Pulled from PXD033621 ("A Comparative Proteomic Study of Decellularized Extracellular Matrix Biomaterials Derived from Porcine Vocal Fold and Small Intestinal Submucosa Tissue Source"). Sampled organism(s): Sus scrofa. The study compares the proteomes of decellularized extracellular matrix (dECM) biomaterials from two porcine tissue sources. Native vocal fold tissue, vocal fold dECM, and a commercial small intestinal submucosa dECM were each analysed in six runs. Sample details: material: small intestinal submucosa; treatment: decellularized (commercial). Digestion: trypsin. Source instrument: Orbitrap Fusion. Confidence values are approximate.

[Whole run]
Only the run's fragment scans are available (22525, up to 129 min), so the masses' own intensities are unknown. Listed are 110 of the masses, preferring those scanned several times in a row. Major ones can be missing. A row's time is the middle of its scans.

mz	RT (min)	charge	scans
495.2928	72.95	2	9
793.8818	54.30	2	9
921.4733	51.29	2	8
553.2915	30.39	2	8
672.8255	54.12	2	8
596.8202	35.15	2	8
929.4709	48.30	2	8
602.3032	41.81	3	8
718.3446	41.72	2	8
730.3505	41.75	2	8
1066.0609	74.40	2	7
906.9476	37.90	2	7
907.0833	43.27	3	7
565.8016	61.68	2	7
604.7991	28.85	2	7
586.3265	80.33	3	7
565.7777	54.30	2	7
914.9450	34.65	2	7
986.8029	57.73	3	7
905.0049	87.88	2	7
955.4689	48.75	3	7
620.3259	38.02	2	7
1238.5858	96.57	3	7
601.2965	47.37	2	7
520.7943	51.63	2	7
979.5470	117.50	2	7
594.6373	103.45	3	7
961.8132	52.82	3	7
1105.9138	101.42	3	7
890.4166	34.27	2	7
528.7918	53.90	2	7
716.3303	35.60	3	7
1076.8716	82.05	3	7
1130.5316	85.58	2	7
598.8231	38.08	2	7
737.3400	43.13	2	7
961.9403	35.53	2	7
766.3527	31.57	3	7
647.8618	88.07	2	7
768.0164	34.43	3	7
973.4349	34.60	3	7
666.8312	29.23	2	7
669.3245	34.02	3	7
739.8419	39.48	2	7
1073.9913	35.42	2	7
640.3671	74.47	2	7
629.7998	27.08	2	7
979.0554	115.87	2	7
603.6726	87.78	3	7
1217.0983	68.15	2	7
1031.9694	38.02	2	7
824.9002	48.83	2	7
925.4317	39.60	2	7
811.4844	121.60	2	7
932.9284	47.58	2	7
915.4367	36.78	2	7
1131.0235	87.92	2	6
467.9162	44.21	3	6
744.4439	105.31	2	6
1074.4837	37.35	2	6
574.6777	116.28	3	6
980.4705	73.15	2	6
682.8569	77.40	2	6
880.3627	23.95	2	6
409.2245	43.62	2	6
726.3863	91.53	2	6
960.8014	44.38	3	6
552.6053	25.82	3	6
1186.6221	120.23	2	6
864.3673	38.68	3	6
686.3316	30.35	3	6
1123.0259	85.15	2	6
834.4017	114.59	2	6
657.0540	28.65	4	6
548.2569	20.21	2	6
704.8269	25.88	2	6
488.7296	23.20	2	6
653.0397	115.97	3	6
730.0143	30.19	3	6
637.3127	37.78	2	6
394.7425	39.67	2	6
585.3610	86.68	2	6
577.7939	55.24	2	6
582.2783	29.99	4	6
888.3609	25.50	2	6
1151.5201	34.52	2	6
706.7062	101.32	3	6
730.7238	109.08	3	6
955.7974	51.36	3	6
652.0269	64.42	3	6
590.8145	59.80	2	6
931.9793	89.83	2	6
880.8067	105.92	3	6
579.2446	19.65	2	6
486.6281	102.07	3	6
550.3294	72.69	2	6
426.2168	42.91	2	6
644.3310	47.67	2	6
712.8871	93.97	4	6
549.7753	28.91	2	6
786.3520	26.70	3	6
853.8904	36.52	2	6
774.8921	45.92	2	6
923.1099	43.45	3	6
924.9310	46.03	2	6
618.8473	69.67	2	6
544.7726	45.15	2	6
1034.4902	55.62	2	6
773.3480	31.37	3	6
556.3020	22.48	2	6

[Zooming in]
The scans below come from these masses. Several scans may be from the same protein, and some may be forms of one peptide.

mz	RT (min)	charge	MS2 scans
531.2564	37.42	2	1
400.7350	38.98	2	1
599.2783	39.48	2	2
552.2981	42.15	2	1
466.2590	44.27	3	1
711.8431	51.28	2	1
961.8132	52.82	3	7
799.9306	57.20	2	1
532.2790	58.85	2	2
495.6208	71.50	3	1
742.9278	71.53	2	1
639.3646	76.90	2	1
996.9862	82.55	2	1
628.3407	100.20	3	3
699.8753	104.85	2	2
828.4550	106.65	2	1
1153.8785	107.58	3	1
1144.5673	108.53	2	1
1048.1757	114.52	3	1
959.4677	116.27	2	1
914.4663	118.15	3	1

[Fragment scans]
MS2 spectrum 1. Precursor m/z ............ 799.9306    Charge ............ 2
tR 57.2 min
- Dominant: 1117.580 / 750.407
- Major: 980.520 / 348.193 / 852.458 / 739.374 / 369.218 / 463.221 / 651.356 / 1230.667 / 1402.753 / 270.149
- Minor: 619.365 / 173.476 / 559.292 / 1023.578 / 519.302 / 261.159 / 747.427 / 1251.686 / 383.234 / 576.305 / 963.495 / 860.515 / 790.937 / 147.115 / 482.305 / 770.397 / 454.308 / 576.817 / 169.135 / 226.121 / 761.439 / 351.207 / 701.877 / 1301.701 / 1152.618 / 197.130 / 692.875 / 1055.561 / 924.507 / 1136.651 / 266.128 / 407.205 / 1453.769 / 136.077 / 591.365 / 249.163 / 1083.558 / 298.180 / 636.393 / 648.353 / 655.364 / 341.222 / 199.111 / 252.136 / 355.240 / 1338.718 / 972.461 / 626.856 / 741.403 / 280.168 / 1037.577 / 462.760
Peak annotations:
136.077 → Imm-Y
147.115 → y1
169.135 → a2
197.130 → b2
199.111 → int. PT
252.136 → int. PTA-H2O
261.159 → y2
266.128 → int. HQ
270.149 → int. PTA
280.168 → b3-H2O
298.180 → b3
341.222 → a4
348.193 → y3
351.207 → b4-H2O
369.218 → b4
383.234 → int. PTAI
454.308 → a5
463.221 → y4
482.305 → b5
559.292 → y9++
576.305 → y5
591.365 → a6
619.365 → b6
648.353 → int. PTAIHQ
651.356 → y11++
692.875 → y12-H2O++
701.877 → y12++
739.374 → y6
741.403 → y13-H2O++
747.427 → b7
750.407 → y13++
790.937 → p-H2O++
852.458 → y7
860.515 → b8
963.495 → y8-NH3
980.520 → y8
1023.578 → b9
1117.580 → y9
1136.651 → b10
1230.667 → y10
1251.686 → b11
1301.701 → y11
1338.718 → b12
1402.753 → y12
Possible peptides:
1. VPTAIHQLYLDSNK [secure, 99%]

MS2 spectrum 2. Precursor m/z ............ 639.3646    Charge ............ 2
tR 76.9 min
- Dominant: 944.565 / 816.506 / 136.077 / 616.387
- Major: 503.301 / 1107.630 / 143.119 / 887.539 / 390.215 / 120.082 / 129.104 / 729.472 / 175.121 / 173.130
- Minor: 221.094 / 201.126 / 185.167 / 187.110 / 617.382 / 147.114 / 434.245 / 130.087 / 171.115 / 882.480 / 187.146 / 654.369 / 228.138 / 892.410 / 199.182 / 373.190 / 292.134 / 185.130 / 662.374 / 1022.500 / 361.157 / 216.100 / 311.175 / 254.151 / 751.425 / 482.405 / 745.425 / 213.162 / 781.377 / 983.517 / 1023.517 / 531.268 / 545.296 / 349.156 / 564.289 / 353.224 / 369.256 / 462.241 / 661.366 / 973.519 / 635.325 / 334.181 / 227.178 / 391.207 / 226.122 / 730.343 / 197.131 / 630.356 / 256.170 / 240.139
Peak annotations:
136.077 → Imm-Y
143.119 → a2
171.115 → b2
173.130 → int. SI-CO
175.121 → y1
199.182 → int. IL-CO
201.126 → int. SI
216.100 → int. SQ
221.094 → int. YG
227.178 → int. IL
292.134 → int. YGA
334.181 → b3
373.190 → b4-H2O
390.215 → y3
391.207 → b4
434.245 → a5
462.241 → b5
503.301 → y4
531.268 → b6-H2O
616.387 → y5
729.472 → y6
816.506 → y7
887.539 → y8
944.565 → y9
1107.630 → y10
Possible peptides:
1. GIYGASILLSQR [secure, 99%]

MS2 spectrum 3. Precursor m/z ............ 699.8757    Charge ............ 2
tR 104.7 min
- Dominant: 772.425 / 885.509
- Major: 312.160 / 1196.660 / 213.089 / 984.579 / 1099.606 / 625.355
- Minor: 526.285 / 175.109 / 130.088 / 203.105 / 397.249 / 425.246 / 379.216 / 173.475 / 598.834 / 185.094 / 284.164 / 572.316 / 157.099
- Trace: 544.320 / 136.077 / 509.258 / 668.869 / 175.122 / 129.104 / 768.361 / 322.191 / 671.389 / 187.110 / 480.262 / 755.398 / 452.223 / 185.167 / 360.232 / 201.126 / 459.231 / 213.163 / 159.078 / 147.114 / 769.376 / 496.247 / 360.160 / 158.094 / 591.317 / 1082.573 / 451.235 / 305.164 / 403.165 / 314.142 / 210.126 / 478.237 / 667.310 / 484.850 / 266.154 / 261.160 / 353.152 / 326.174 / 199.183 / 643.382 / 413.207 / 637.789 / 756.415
Peak annotations:
158.094 → y1-NH3
175.109 → a2
175.122 → y1
185.094 → b2-H2O
185.167 → int. VI-CO
203.105 → b2
213.089 → int. PD
213.163 → int. VI
305.164 → y2-NH3
312.160 → int. PDV
322.191 → y2
360.232 → int. VIF
379.216 → y3
413.207 → int. TPDV
425.246 → int. PDVI
496.247 → b5-H2O
509.258 → y4-NH3
526.285 → y4
572.316 → int. PDVIF
598.834 → y10++
625.355 → y5
671.389 → int. PDVIFV
755.398 → y6-NH3
772.425 → y6
885.509 → y7
984.579 → y8
1082.573 → y9-NH3
1099.606 → y9
1196.660 → y10
Possible peptides:
1. TTPDVIFVFGFR [secure, 99%]

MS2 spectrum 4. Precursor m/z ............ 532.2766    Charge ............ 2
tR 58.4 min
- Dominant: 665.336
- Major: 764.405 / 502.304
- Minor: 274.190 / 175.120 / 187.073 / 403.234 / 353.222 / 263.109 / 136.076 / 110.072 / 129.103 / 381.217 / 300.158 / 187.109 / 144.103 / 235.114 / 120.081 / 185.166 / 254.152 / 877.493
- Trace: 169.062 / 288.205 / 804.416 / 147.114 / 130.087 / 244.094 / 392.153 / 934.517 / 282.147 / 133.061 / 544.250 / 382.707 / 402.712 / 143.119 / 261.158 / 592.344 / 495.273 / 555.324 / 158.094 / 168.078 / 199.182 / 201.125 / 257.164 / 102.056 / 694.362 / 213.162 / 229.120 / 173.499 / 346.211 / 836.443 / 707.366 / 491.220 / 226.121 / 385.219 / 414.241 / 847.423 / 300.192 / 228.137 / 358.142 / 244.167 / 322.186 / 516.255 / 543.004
Peak annotations:
102.056 → a1
158.094 → y1-NH3
169.062 → b2-H2O
175.120 → y1
185.166 → int. LV-CO
187.073 → b2
201.125 → int. VE-CO
213.162 → int. LV
229.120 → int. VE
235.114 → int. VM[Dioxidation]-CO
257.164 → y2-NH3
263.109 → int. VM[Dioxidation]
274.190 → y2
282.147 → b3-H2O
300.158 → b3
381.217 → b4-H2O
382.707 → y6++
385.219 → y3-H2O
392.153 → int. M[Dioxidation]VE
403.234 → y3
491.220 → int. VM[Dioxidation]VE
502.304 → y4
544.250 → b5-H2O
665.336 → y5
764.405 → y6
877.493 → y7
934.517 → y8
Possible peptides:
1. EGLVM[Dioxidation]VEVR [probable, 90%]

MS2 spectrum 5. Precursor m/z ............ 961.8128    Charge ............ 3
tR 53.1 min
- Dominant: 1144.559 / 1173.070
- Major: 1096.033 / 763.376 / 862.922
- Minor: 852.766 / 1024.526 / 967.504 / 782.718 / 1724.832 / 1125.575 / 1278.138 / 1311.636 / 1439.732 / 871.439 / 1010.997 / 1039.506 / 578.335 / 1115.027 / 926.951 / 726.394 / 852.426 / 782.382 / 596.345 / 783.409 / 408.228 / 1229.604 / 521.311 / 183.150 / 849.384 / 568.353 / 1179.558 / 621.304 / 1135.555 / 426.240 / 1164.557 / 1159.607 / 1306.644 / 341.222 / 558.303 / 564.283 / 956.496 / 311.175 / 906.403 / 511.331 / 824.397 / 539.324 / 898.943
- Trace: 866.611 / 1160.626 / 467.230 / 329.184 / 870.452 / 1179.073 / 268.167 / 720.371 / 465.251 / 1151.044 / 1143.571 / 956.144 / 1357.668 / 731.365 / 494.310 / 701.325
Peak annotations: none made
Possible peptides: no confident match

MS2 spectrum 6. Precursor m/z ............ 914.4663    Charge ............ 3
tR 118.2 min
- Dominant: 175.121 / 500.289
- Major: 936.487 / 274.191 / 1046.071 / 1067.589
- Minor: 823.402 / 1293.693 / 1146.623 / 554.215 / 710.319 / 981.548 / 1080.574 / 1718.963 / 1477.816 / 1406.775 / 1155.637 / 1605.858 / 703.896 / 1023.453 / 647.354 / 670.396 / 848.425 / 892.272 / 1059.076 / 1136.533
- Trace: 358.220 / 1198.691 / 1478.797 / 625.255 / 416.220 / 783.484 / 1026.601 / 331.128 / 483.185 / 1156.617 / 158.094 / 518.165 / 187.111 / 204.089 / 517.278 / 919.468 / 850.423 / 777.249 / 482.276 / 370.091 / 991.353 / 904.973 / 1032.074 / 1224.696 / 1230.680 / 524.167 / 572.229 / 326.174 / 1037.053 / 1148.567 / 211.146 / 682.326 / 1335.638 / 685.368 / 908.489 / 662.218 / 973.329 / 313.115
Peak annotations:
158.094 → y1-NH3
175.121 → y1
211.146 → int. LP
274.191 → y2
313.115 → b3-H2O
326.174 → int. PEV
331.128 → b3
482.276 → y4-H2O
500.289 → y4
517.278 → b9++
524.167 → int. KDEC[Trioxidation]
647.354 → b11++
670.396 → int. PLFLAQ
682.326 → a6
703.896 → b12++
710.319 → b6
823.402 → b7
908.489 → a8
919.468 → b8-NH3
936.487 → b8
981.548 → b17++
1023.453 → y8
1037.053 → b18-H2O++
1046.071 → b18++
1136.533 → y9
1146.623 → b10
1293.693 → b11
1335.638 → y11
1406.775 → b12
1477.816 → b13
1718.963 → b15
Possible peptides:
1. DNTIEHLLPLFLAQLKDEC[Trioxidation]PEVR [probable, 90%]

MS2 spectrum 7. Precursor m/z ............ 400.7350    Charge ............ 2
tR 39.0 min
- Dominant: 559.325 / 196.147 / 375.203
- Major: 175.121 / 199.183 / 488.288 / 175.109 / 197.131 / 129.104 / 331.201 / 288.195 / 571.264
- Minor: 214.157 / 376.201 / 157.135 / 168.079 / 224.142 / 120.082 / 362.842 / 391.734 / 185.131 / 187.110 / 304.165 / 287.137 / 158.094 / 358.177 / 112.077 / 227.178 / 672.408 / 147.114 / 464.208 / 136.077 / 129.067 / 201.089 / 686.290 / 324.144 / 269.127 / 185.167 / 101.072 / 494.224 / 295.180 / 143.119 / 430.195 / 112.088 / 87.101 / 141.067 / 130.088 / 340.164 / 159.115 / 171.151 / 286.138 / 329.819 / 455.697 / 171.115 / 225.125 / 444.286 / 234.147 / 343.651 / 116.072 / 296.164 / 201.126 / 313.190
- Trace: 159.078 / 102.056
Peak annotations:
101.072 → a1
102.056 → Imm-E
112.088 → Imm-R-NH3
158.094 → y1-NH3
175.121 → y1
214.157 → a2
224.142 → b2-H2O
225.125 → b2-NH3
287.137 → y2-NH3
295.180 → b3-H2O
296.164 → b3-NH3
304.165 → y2
313.190 → b3
358.177 → y3-NH3
375.203 → y3
391.734 → p-H2O++
488.288 → y4
559.325 → y5
672.408 → y6
Possible peptides:
1. QLALAER [secure, 99%]

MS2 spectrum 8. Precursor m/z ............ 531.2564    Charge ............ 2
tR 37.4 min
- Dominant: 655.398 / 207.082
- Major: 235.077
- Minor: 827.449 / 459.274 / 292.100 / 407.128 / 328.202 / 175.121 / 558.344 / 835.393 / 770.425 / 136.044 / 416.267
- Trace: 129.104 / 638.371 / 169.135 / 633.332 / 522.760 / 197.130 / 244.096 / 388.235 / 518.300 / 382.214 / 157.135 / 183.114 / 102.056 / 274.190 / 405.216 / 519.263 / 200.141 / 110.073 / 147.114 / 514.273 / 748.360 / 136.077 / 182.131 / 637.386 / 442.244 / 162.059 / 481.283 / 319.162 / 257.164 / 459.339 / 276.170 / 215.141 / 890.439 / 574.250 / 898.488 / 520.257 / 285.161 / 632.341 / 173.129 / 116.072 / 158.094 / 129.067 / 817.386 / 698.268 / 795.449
Peak annotations:
129.067 → int. AG
136.044 → a1
158.094 → y1-NH3
169.135 → int. PV-CO
175.121 → y1
197.130 → int. PV
207.082 → a2
235.077 → b2
244.096 → int. AGD
257.164 → y2-NH3
274.190 → y2
285.161 → int. VAN
292.100 → b3
328.202 → y6++
382.214 → int. PVAN
388.235 → y3
407.128 → b4
442.244 → y4-NH3
459.274 → y4
481.283 → int. PVANV
558.344 → y5
638.371 → y6-NH3
655.398 → y6
770.425 → y7
827.449 → y8
898.488 → y9
Possible peptides:
1. M[Dioxidation]AGDPVANVR [probable, 90%]

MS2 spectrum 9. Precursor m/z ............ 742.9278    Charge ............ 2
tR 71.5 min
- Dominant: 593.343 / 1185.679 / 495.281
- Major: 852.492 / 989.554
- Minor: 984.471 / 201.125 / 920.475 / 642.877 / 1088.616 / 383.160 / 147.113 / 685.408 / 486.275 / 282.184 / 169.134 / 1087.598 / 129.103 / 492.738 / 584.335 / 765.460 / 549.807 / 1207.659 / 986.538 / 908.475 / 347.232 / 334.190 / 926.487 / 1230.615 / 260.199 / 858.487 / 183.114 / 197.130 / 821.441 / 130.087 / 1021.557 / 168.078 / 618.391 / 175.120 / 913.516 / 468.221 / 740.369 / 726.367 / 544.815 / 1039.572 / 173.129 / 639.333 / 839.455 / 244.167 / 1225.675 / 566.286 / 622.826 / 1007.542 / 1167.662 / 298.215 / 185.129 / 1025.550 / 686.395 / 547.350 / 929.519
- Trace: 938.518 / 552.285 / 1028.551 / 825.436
Peak annotations:
129.103 → y1-H2O
130.087 → y1-NH3
147.113 → y1
169.134 → int. VP-CO
173.129 → a2
183.114 → b2-H2O
197.130 → int. VP
201.125 → b2
260.199 → y2
282.184 → b3-H2O
334.190 → int. PVH
347.232 → y3
486.275 → y9-H2O++
495.281 → y9++
544.815 → y10++
547.350 → y5
584.335 → y11-H2O++
593.343 → y11++
618.391 → y6
639.333 → int. PVHSFA
642.877 → y12++
686.395 → y13++
765.460 → y7
852.492 → y8
938.518 → b9
989.554 → y9
1007.542 → b10-H2O
1025.550 → b10
1088.616 → y10
1167.662 → y11-H2O
1185.679 → y11
1207.659 → b12-H2O
1225.675 → b12
Possible peptides:
1. ISVPVHSFASLSIK [secure, 99%]

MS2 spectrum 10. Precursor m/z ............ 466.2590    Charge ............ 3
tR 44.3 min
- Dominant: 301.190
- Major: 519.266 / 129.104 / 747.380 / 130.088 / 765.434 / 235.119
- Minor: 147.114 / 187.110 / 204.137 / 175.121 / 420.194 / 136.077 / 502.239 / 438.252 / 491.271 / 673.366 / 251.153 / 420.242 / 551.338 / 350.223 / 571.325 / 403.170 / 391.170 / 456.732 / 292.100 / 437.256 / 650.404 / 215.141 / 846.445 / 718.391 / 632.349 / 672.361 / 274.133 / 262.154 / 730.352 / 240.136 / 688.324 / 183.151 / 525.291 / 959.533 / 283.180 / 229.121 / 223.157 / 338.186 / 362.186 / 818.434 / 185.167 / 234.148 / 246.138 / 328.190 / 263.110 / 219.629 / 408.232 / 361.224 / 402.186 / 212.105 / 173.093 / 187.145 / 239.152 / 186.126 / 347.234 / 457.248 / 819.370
Peak annotations:
129.104 → y1-H2O
130.088 → y1-NH3
147.114 → y1
186.126 → y2-H2O
187.110 → y2-NH3
204.137 → y2
219.629 → y4++
223.157 → int. LH-CO
229.121 → int. ID
235.119 → int. HP
239.152 → b2-H2O
240.136 → b2-NH3
251.153 → int. LH
263.110 → int. M[Dioxidation]V
283.180 → y3-H2O
292.100 → int. QM[Dioxidation]
301.190 → y3
328.190 → int. VID
350.223 → int. VLH
391.170 → int. QM[Dioxidation]V
402.186 → b3-H2O
403.170 → b3-NH3
420.194 → b3
420.242 → y4-H2O
438.252 → y4
491.271 → a4
502.239 → b4-NH3
519.266 → b4
551.338 → y5
632.349 → b5
650.404 → y6
730.352 → b6-NH3
747.380 → b6
765.434 → y7
846.445 → b7
959.533 → b8
Possible peptides:
1. KQM[Dioxidation]VIDVLHPGK [probable, 90%]

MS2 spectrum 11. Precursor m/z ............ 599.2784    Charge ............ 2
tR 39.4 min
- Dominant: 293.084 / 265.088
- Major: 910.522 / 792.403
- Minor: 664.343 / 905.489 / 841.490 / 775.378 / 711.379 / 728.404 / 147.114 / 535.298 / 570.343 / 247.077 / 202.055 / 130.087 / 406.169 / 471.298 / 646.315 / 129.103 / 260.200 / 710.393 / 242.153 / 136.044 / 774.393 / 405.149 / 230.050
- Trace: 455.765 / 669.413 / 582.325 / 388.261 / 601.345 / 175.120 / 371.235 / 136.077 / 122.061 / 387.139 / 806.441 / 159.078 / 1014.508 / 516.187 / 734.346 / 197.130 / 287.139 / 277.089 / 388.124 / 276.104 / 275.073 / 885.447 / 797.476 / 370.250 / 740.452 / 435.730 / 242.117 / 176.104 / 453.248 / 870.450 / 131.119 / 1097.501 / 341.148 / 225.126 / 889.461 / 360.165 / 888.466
Peak annotations:
129.103 → y1-H2O
130.087 → y1-NH3
136.044 → a1
147.114 → y1
242.153 → int. IQ
260.200 → y2
265.088 → a2
275.073 → b2-H2O
276.104 → int. M[Oxidation]Q
277.089 → int. EM[Oxidation]
293.084 → b2
370.250 → y3-H2O
371.235 → y3-NH3
387.139 → int. QEM[Oxidation]-H2O
388.261 → y3
405.149 → int. QEM[Oxidation]
406.169 → b3
453.248 → y7++
471.298 → y4-CH4SO
535.298 → y4
664.343 → y5
728.404 → y6-CH4SO
774.393 → y6-H2O
775.378 → y6-NH3
792.403 → y6
841.490 → y7-CH4SO
888.466 → y7-NH3
905.489 → y7
Possible peptides:
1. M[Dioxidation]EIQEM[Oxidation]QLK [uncertain, 45%]
2. M[Dioxidation]ELQEM[Oxidation]QLK [uncertain, 45%]

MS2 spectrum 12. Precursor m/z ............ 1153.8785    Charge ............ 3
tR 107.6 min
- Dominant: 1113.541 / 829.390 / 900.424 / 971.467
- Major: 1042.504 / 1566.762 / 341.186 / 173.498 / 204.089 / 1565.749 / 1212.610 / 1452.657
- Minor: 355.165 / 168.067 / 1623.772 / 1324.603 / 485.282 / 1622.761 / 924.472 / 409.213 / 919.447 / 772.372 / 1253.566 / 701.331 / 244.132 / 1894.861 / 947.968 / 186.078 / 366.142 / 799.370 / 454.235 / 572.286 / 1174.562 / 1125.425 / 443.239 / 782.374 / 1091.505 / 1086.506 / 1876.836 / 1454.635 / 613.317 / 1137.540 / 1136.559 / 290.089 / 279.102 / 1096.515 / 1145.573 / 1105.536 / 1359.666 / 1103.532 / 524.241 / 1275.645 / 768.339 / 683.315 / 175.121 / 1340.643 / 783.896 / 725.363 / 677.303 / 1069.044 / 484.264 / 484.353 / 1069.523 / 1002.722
Peak annotations:
175.121 → y1
279.102 → b2
355.165 → int. PEQ
443.239 → y5
454.235 → int. PEQV
572.286 → y6
683.315 → y7-H2O
701.331 → y7
772.372 → y8
783.896 → y17++
829.390 → y9
900.424 → y10
919.447 → y20++
947.968 → y21++
971.467 → y11
1042.504 → y12
1096.515 → y13-NH3
1113.541 → y13
1212.610 → y14
1253.566 → b10
1324.603 → b11
1452.657 → b12
1565.749 → b13
1566.762 → y17
1622.761 → b14
1623.772 → b14 isotope
1876.836 → b17-NH3
Possible peptides:
1. DYLGDFIEHYAQLGPSSPEQVAAAAGAEEGGGPR [secure, 99%]

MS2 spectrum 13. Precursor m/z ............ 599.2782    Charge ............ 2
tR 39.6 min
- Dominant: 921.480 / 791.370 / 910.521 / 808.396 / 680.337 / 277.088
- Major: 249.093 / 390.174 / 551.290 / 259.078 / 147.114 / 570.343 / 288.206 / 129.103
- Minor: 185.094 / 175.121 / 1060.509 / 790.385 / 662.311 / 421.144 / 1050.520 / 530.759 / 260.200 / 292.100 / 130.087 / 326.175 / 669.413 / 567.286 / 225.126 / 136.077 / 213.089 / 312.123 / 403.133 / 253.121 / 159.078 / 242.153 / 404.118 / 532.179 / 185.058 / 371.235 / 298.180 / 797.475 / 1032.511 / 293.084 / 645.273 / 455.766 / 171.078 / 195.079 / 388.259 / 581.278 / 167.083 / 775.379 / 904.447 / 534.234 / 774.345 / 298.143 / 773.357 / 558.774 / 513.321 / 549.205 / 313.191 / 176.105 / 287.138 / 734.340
Peak annotations:
129.103 → y1-H2O
130.087 → y1-NH3
147.114 → y1
213.089 → b2-CH4SO
242.153 → int. IQ
249.093 → a2
259.078 → b2-H2O
260.200 → y2
277.088 → b2
292.100 → int. M[Dioxidation]Q
293.084 → int. EM[Dioxidation]
326.175 → b3-CH4SO
371.235 → y3-NH3
388.259 → y3
390.174 → b3
403.133 → int. QEM[Dioxidation]-H2O
421.144 → int. QEM[Dioxidation]
549.205 → int. QEM[Dioxidation]Q
551.290 → y4
567.286 → p-CH4SO++
680.337 → y5
790.385 → y6-H2O
791.370 → y6-NH3
808.396 → y6
904.447 → y7-NH3
921.480 → y7
1032.511 → y8-H2O
1050.520 → y8
Possible peptides:
1. M[Oxidation]EIQEM[Dioxidation]QLK [uncertain, 45%]
2. M[Oxidation]ELQEM[Dioxidation]QLK [uncertain, 45%]

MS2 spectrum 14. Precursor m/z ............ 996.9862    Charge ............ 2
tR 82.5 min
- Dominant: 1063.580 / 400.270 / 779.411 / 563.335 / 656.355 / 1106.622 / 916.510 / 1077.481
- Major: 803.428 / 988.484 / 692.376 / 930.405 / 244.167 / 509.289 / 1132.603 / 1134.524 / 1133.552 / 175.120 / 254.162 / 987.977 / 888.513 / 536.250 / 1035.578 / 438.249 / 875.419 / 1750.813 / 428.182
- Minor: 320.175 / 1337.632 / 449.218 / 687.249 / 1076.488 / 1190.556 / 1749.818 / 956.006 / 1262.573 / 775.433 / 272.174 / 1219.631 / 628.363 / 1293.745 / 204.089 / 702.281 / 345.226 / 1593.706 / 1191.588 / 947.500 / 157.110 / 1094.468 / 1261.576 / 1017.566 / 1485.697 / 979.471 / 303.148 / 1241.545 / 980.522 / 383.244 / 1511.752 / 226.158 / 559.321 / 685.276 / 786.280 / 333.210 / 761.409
Peak annotations:
226.158 → y2-H2O
244.167 → y2
254.162 → b2
320.175 → int. YR
333.210 → b3-H2O
383.244 → y3-NH3
400.270 → y3
438.249 → b4
449.218 → int. EYR
509.289 → b5
536.250 → int. SEYR
563.335 → y4
628.363 → a6
656.355 → b6
692.376 → y5
761.409 → y6-H2O
775.433 → a7
779.411 → y6
803.428 → b7
875.419 → b14++
888.513 → a8
916.510 → b8
930.405 → y7
987.977 → p-H2O++
988.484 → p-NH3++
1035.578 → a9
1063.580 → b9
1077.481 → y8
1190.556 → y9
1337.632 → y10
1593.706 → b13
1749.818 → b14
1750.813 → b14 isotope
Possible peptides:
1. RPPSAFFLFC[Trioxidation]SEYRPK [probable, 90%]

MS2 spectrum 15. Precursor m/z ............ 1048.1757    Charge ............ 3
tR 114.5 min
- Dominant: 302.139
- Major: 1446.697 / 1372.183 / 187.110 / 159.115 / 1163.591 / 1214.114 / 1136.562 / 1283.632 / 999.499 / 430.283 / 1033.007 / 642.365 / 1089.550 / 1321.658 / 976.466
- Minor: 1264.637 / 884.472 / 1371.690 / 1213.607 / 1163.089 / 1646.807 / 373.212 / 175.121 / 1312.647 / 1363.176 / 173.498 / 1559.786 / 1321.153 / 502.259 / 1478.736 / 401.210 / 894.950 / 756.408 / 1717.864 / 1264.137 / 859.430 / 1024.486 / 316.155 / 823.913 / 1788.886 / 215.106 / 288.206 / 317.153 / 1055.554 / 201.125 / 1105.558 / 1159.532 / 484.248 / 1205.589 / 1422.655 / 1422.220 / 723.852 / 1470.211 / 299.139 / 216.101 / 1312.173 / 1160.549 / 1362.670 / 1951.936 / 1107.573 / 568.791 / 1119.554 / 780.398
Peak annotations:
159.115 → a2
175.121 → y1
187.110 → b2
201.125 → int. VT
215.106 → int. VD
216.101 → int. TN
288.206 → y2
299.139 → int. TNT-H2O
302.139 → b3
316.155 → int. DVT
317.153 → int. TNT
373.212 → a4
401.210 → b4
430.283 → y4
484.248 → b5-H2O
502.259 → b5
568.791 → y10++
642.365 → y6
723.852 → y12++
756.408 → y7
780.398 → y13++
823.913 → y14++
859.430 → y15++
884.472 → y8
894.950 → y16++
976.466 → y17++
999.499 → y9
1024.486 → y18-NH3++
1033.007 → y18++
1089.550 → y19++
1136.562 → y10
1163.089 → y20++
1163.591 → y20++ isotope
1213.607 → y21++
1214.114 → y21++ isotope
1264.137 → y22++
1264.637 → y22++ isotope
1283.632 → y11
1312.647 → y23-NH3++
1321.153 → y23++
1321.658 → y23++ isotope
1362.670 → y24-H2O++
1363.176 → y24-NH3++
1371.690 → y24++
1372.183 → y24++ isotope
1446.697 → y12
1470.211 → y26-NH3++
1478.736 → y26++
1559.786 → y13
1646.807 → y14
1717.864 → y15
1788.886 → y16
1951.936 → y17
Possible peptides:
1. SVDVTNTTFLLM[Dioxidation]AASIYFHDQNPDAALR [probable, 90%]

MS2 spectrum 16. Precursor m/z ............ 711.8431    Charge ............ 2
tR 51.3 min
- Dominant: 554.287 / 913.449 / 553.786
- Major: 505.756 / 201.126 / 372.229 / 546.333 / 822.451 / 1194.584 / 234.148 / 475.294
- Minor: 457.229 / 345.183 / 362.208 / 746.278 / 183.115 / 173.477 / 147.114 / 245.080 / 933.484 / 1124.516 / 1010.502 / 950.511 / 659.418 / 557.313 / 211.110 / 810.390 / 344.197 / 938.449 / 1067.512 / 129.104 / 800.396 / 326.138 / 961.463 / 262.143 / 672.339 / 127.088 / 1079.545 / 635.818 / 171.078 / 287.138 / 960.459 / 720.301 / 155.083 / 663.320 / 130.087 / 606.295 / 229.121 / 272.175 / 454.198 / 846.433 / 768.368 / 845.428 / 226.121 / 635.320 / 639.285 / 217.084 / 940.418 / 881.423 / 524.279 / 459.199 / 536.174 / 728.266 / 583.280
Peak annotations:
129.104 → y1-H2O
130.087 → y1-NH3
147.114 → y1
201.126 → a2
211.110 → b2-H2O
229.121 → b2
234.148 → y2
326.138 → b3-H2O
344.197 → y3-H2O
345.183 → y3-NH3
362.208 → y3
475.294 → y4
536.174 → int. DEQM[Dioxidation]
546.333 → y5
659.418 → y6
746.278 → b6-H2O
822.451 → y7
933.484 → y8-NH3
950.511 → y8
1194.584 → y10
Possible peptides:
1. EVDEQM[Dioxidation]LAIQSK [probable, 90%]

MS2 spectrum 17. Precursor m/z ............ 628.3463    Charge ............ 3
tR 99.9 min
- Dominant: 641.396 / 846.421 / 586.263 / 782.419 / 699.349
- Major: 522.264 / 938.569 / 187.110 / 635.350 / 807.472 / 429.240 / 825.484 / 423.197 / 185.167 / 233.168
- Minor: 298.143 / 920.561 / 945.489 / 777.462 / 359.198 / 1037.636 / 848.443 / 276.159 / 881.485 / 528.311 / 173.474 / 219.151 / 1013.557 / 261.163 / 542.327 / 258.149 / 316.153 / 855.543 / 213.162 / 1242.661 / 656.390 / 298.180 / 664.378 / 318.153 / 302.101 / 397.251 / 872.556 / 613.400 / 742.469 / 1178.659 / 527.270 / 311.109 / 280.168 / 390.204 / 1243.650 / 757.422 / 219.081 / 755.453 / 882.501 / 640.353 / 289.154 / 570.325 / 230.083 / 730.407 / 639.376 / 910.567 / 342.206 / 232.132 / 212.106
Peak annotations:
185.167 → a2
213.162 → b2
233.168 → int. FL-CO
258.149 → y2-H2O
261.163 → int. FL
276.159 → y2
280.168 → int. LPS-H2O
298.143 → int. EK[Carboxymethyl]-H2O
298.180 → int. LPS
311.109 → int. YM[Oxidation]
316.153 → int. EK[Carboxymethyl]
342.206 → b3
359.198 → y3-CH4SO
397.251 → int. K[Carboxymethyl]LP
423.197 → y3
429.240 → int. LEK[Carboxymethyl]
522.264 → y4-CH4SO
528.311 → b4
542.327 → int. LEK[Carboxymethyl]L
586.263 → y4
613.400 → a5
635.350 → y5-CH4SO
641.396 → b5
699.349 → y5
782.419 → y6-CH4SO
807.472 → b7-H2O
825.484 → b7
846.421 → y6
881.485 → y7-CH4SO
920.561 → b8-H2O
938.569 → b8
945.489 → y7
1037.636 → b9
1178.659 → y10-CH4SO
1242.661 → y10
Possible peptides:
1. VLEK[Carboxymethyl]LPSLVFLYM[Oxidation]EK [favoured, 75%]

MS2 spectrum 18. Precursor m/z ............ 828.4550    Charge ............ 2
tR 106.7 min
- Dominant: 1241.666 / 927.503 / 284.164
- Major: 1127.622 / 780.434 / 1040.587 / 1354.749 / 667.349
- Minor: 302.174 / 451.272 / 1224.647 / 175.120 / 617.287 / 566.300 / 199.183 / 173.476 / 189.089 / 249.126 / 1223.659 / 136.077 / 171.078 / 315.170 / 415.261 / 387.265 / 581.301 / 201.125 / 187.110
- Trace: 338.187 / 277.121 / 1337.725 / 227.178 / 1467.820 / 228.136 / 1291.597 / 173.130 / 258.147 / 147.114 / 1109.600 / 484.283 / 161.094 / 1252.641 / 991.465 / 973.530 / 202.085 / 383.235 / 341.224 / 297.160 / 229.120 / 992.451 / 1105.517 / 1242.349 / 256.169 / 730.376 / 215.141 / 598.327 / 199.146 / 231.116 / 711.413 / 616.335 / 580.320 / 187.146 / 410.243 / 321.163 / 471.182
Peak annotations:
136.077 → Imm-Y
161.094 → a2
171.078 → b2-H2O
173.130 → int. SL-CO
175.120 → y1
187.146 → int. TL-CO
189.089 → b2
199.183 → int. LI-CO
201.125 → int. SL
202.085 → int. NS
215.141 → int. TL
227.178 → int. LI
228.136 → int. IN
229.120 → int. DL
284.164 → b3-H2O
297.160 → int. INS-H2O
302.174 → b3
315.170 → int. INS
321.163 → y2-NH3
338.187 → y2
341.224 → int. LIN
387.265 → a4
415.261 → b4
451.272 → y3
566.300 → y4
598.327 → b6-H2O
616.335 → b6
667.349 → y5
711.413 → b7-H2O
780.434 → y6
927.503 → y7
1040.587 → y8
1109.600 → y9-H2O
1127.622 → y9
1223.659 → y10-H2O
1224.647 → y10-NH3
1241.666 → y10
1337.725 → y11-NH3
1354.749 → y11
Possible peptides:
1. STLINSLFLTDLYR [secure, 99%]

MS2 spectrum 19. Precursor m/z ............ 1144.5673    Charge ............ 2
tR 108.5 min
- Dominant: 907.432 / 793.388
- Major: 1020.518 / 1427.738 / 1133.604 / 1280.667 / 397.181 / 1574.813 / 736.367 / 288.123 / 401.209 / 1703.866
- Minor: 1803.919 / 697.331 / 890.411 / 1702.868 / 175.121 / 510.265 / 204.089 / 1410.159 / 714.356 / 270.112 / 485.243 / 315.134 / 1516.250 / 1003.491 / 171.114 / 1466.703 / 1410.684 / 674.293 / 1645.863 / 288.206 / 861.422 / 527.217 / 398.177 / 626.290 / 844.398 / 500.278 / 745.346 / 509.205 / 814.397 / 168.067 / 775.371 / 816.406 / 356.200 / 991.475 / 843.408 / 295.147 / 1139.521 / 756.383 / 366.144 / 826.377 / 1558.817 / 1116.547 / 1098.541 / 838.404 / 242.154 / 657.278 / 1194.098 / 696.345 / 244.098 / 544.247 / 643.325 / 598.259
Peak annotations:
171.114 → b2
242.154 → b3
244.098 → int. NE
270.112 → int. ETG-H2O
288.123 → int. ETG
295.147 → int. FF
315.134 → int. ANE
356.200 → b4
397.181 → y3
485.243 → b5
510.265 → y4
626.290 → b7-NH3
696.345 → b8-H2O
697.331 → b8-NH3
714.356 → b8
736.367 → y6
775.371 → y7-H2O
793.388 → y7
843.408 → b9-H2O
844.398 → b9-NH3
861.422 → b9
890.411 → y8-NH3
907.432 → y8
991.475 → b10-NH3
1003.491 → y9-NH3
1020.518 → y9
1133.604 → y10
1280.667 → y11
1427.738 → y12
1574.813 → y13
1645.863 → y14
1702.868 → y15
1703.866 → y15 isotope
1803.919 → y16
Possible peptides:
1. AVANETGAFFFLINGPEIM[Dioxidation]SK [probable, 90%]

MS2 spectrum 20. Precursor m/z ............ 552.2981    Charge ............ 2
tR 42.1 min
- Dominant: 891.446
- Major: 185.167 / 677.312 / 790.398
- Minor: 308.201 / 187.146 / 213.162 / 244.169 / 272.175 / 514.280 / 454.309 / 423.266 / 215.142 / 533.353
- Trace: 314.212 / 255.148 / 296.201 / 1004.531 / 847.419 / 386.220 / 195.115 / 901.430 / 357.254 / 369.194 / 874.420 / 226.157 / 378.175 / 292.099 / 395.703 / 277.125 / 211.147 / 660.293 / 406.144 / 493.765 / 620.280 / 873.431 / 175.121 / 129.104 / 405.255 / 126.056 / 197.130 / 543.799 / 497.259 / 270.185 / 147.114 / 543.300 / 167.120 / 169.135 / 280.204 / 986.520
Peak annotations:
175.121 → y1
185.167 → a2
187.146 → int. IT-CO
197.130 → int. IT-H2O
213.162 → b2
215.142 → int. IT
255.148 → y2-NH3
272.175 → y2
277.125 → int. IM[Dioxidation]
292.099 → int. M[Dioxidation]Q
296.201 → b3-H2O
314.212 → b3
369.194 → y3-NH3
378.175 → int. TIM[Dioxidation]
386.220 → y3
395.703 → y6++
406.144 → int. M[Dioxidation]QN
493.765 → y8-H2O++
514.280 → y4
543.300 → p-H2O++
543.799 → p-H2O++ isotope
677.312 → y5
790.398 → y6
873.431 → y7-H2O
874.420 → y7-NH3
891.446 → y7
986.520 → y8-H2O
1004.531 → y8
Possible peptides:
1. VITIM[Dioxidation]QNPR [probable, 90%]

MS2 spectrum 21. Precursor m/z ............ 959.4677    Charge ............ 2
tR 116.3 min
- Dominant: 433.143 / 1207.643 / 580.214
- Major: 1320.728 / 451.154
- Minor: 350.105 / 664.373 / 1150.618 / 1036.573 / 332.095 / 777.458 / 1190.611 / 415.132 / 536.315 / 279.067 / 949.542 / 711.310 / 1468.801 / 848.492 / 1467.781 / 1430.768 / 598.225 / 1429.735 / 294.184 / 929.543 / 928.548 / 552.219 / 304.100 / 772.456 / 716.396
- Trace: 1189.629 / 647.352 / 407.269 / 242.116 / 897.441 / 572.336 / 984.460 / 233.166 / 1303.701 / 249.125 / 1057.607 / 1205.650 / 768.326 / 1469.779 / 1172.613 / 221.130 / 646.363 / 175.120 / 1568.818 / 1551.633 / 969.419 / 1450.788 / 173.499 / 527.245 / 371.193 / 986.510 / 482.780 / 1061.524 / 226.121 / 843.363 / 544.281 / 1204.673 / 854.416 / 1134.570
Peak annotations:
221.130 → int. TF-CO
249.125 → int. TF
294.184 → y2
332.095 → b3-H2O
350.105 → b3
371.193 → int. IQE
407.269 → y3
433.143 → b4-H2O
451.154 → b4
536.315 → y4
580.214 → b5-H2O
598.225 → b5
646.363 → y5-H2O
647.352 → y5-NH3
664.373 → y5
711.310 → b6
768.326 → b7
777.458 → y6
848.492 → y7
949.542 → y8
969.419 → b9
1036.573 → y9
1150.618 → y10
1189.629 → y11-H2O
1190.611 → y11-NH3
1207.643 → y11
1303.701 → y12-NH3
1320.728 → y12
1450.788 → y13-NH3
1467.781 → y13
Possible peptides:
1. [Formyl]-M[Oxidation]SSTFIGNSTAIQELFK [favoured, 75%]
2. M[Oxidation]SS[Formyl]TFIGNSTAIQELFK [outside chance, 5%]
3. M[Oxidation]S[Formyl]STFIGNSTAIQELFK [outside chance, 5%]

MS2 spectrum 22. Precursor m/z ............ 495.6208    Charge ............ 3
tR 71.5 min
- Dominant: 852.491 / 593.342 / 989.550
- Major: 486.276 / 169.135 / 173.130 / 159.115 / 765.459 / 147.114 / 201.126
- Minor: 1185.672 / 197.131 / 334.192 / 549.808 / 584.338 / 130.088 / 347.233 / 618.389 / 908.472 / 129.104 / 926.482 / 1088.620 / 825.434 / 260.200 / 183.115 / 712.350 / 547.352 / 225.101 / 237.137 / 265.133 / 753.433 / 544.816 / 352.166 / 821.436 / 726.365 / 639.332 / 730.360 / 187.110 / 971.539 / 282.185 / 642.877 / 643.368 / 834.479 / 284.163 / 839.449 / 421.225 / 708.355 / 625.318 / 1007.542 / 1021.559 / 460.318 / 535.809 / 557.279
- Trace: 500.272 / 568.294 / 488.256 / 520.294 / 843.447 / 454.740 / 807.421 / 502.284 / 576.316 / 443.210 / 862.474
Same neutral mass as scan 9, in a different charge state and at about the same time. Recurring here: that scan's y7, y8, y9, y10, y10++, y11, y11++ and y12++.
Peak annotations:
129.104 → y1-H2O
130.088 → y1-NH3
147.114 → y1
159.115 → int. SV-CO
169.135 → int. VP-CO
173.130 → a2
183.115 → b2-H2O
187.110 → int. SV
197.131 → int. VP
201.126 → b2
225.101 → int. HS
237.137 → int. VH
260.200 → y2
282.185 → b3-H2O
284.163 → int. SVP
334.192 → int. PVH
347.233 → y3
421.225 → int. PVHS
443.210 → int. HSFA
460.318 → y4
486.276 → y9-H2O++
535.809 → y10-H2O++
544.816 → y10++
547.352 → y5
568.294 → int. PVHSF
584.338 → y11-H2O++
593.342 → y11++
618.389 → y6
639.332 → int. PVHSFA
642.877 → y12++
765.459 → y7
834.479 → y8-H2O
852.491 → y8
971.539 → y9-H2O
989.550 → y9
1007.542 → b10-H2O
1088.620 → y10
1185.672 → y11
Possible peptides:
1. ISVPVHSFASLSIK [secure, 99%]

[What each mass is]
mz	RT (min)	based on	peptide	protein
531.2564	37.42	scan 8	M[Dioxidation]AGDPVANVR	PPP2R1A
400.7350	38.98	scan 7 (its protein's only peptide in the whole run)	QLALAER	Serpin domain-containing protein (A0A4X1SGE8) (rests on one peptide)
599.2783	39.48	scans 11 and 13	M[Oxidation]EIQEM[Dioxidation]QLK (I or L uncertain)	TPM2
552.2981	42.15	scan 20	VITIM[Dioxidation]QNPR	RPS18
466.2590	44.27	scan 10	KQM[Dioxidation]VIDVLHPGK	40S ribosomal protein S24 (A0A8D1JI61)
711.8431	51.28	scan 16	EVDEQM[Dioxidation]LAIQSK	a variant or close relative of TUBB
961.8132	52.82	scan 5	unassigned	-
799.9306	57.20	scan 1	VPTAIHQLYLDSNK	PRELP
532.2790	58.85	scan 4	EGLVM[Dioxidation]VEVR	SND1
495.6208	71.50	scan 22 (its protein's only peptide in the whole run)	ISVPVHSFASLSIK	Desmin (A0A480N9U1) (rests on one peptide)
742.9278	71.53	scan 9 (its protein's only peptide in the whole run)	ISVPVHSFASLSIK	Desmin (A0A480N9U1) (rests on one peptide)
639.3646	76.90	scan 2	GIYGASILLSQR	TCN1
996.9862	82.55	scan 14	RPPSAFFLFC[Trioxidation]SEYRPK	HMGB1
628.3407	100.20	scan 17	VLEK[Carboxymethyl]LPSLVFLYM[Oxidation]EK (uncertain)	PRELP, if the peptide is right
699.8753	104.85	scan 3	TTPDVIFVFGFR	40S ribosomal protein S24 (A0A8D1JI61)
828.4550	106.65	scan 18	STLINSLFLTDLYR	SEPTIN4
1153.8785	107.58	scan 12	DYLGDFIEHYAQLGPSSPEQVAAAAGAEEGGGPR	Purine rich element binding protein B (A0A8D1J0V2)
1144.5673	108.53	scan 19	AVANETGAFFFLINGPEIM[Dioxidation]SK	VCP
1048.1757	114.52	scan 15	SVDVTNTTFLLM[Dioxidation]AASIYFHDQNPDAALR	COPE
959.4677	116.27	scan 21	[Formyl]-M[Oxidation]SSTFIGNSTAIQELFK (site uncertain)	a variant or close relative of TUBB
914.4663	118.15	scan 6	DNTIEHLLPLFLAQLKDEC[Trioxidation]PEVR	PPP2R1A

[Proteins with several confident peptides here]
- Scans 3 and 10: 2 peptides of 40S ribosomal protein S24 (A0A8D1JI61). These scans cover residues 21-32 and 50-61 of its 161 residues.
- Scans 6 and 8: 2 peptides of Serine/threonine-protein phosphatase 2A 65 kDa regulatory subunit A alpha isoform (PPP2R1A, P54612). These scans cover residues 359-381 and 528-537 of its 589 residues.
- Scans 16 and 21: 2 peptides of Tubulin beta chain (TUBB, Q767L7) or of its close relatives.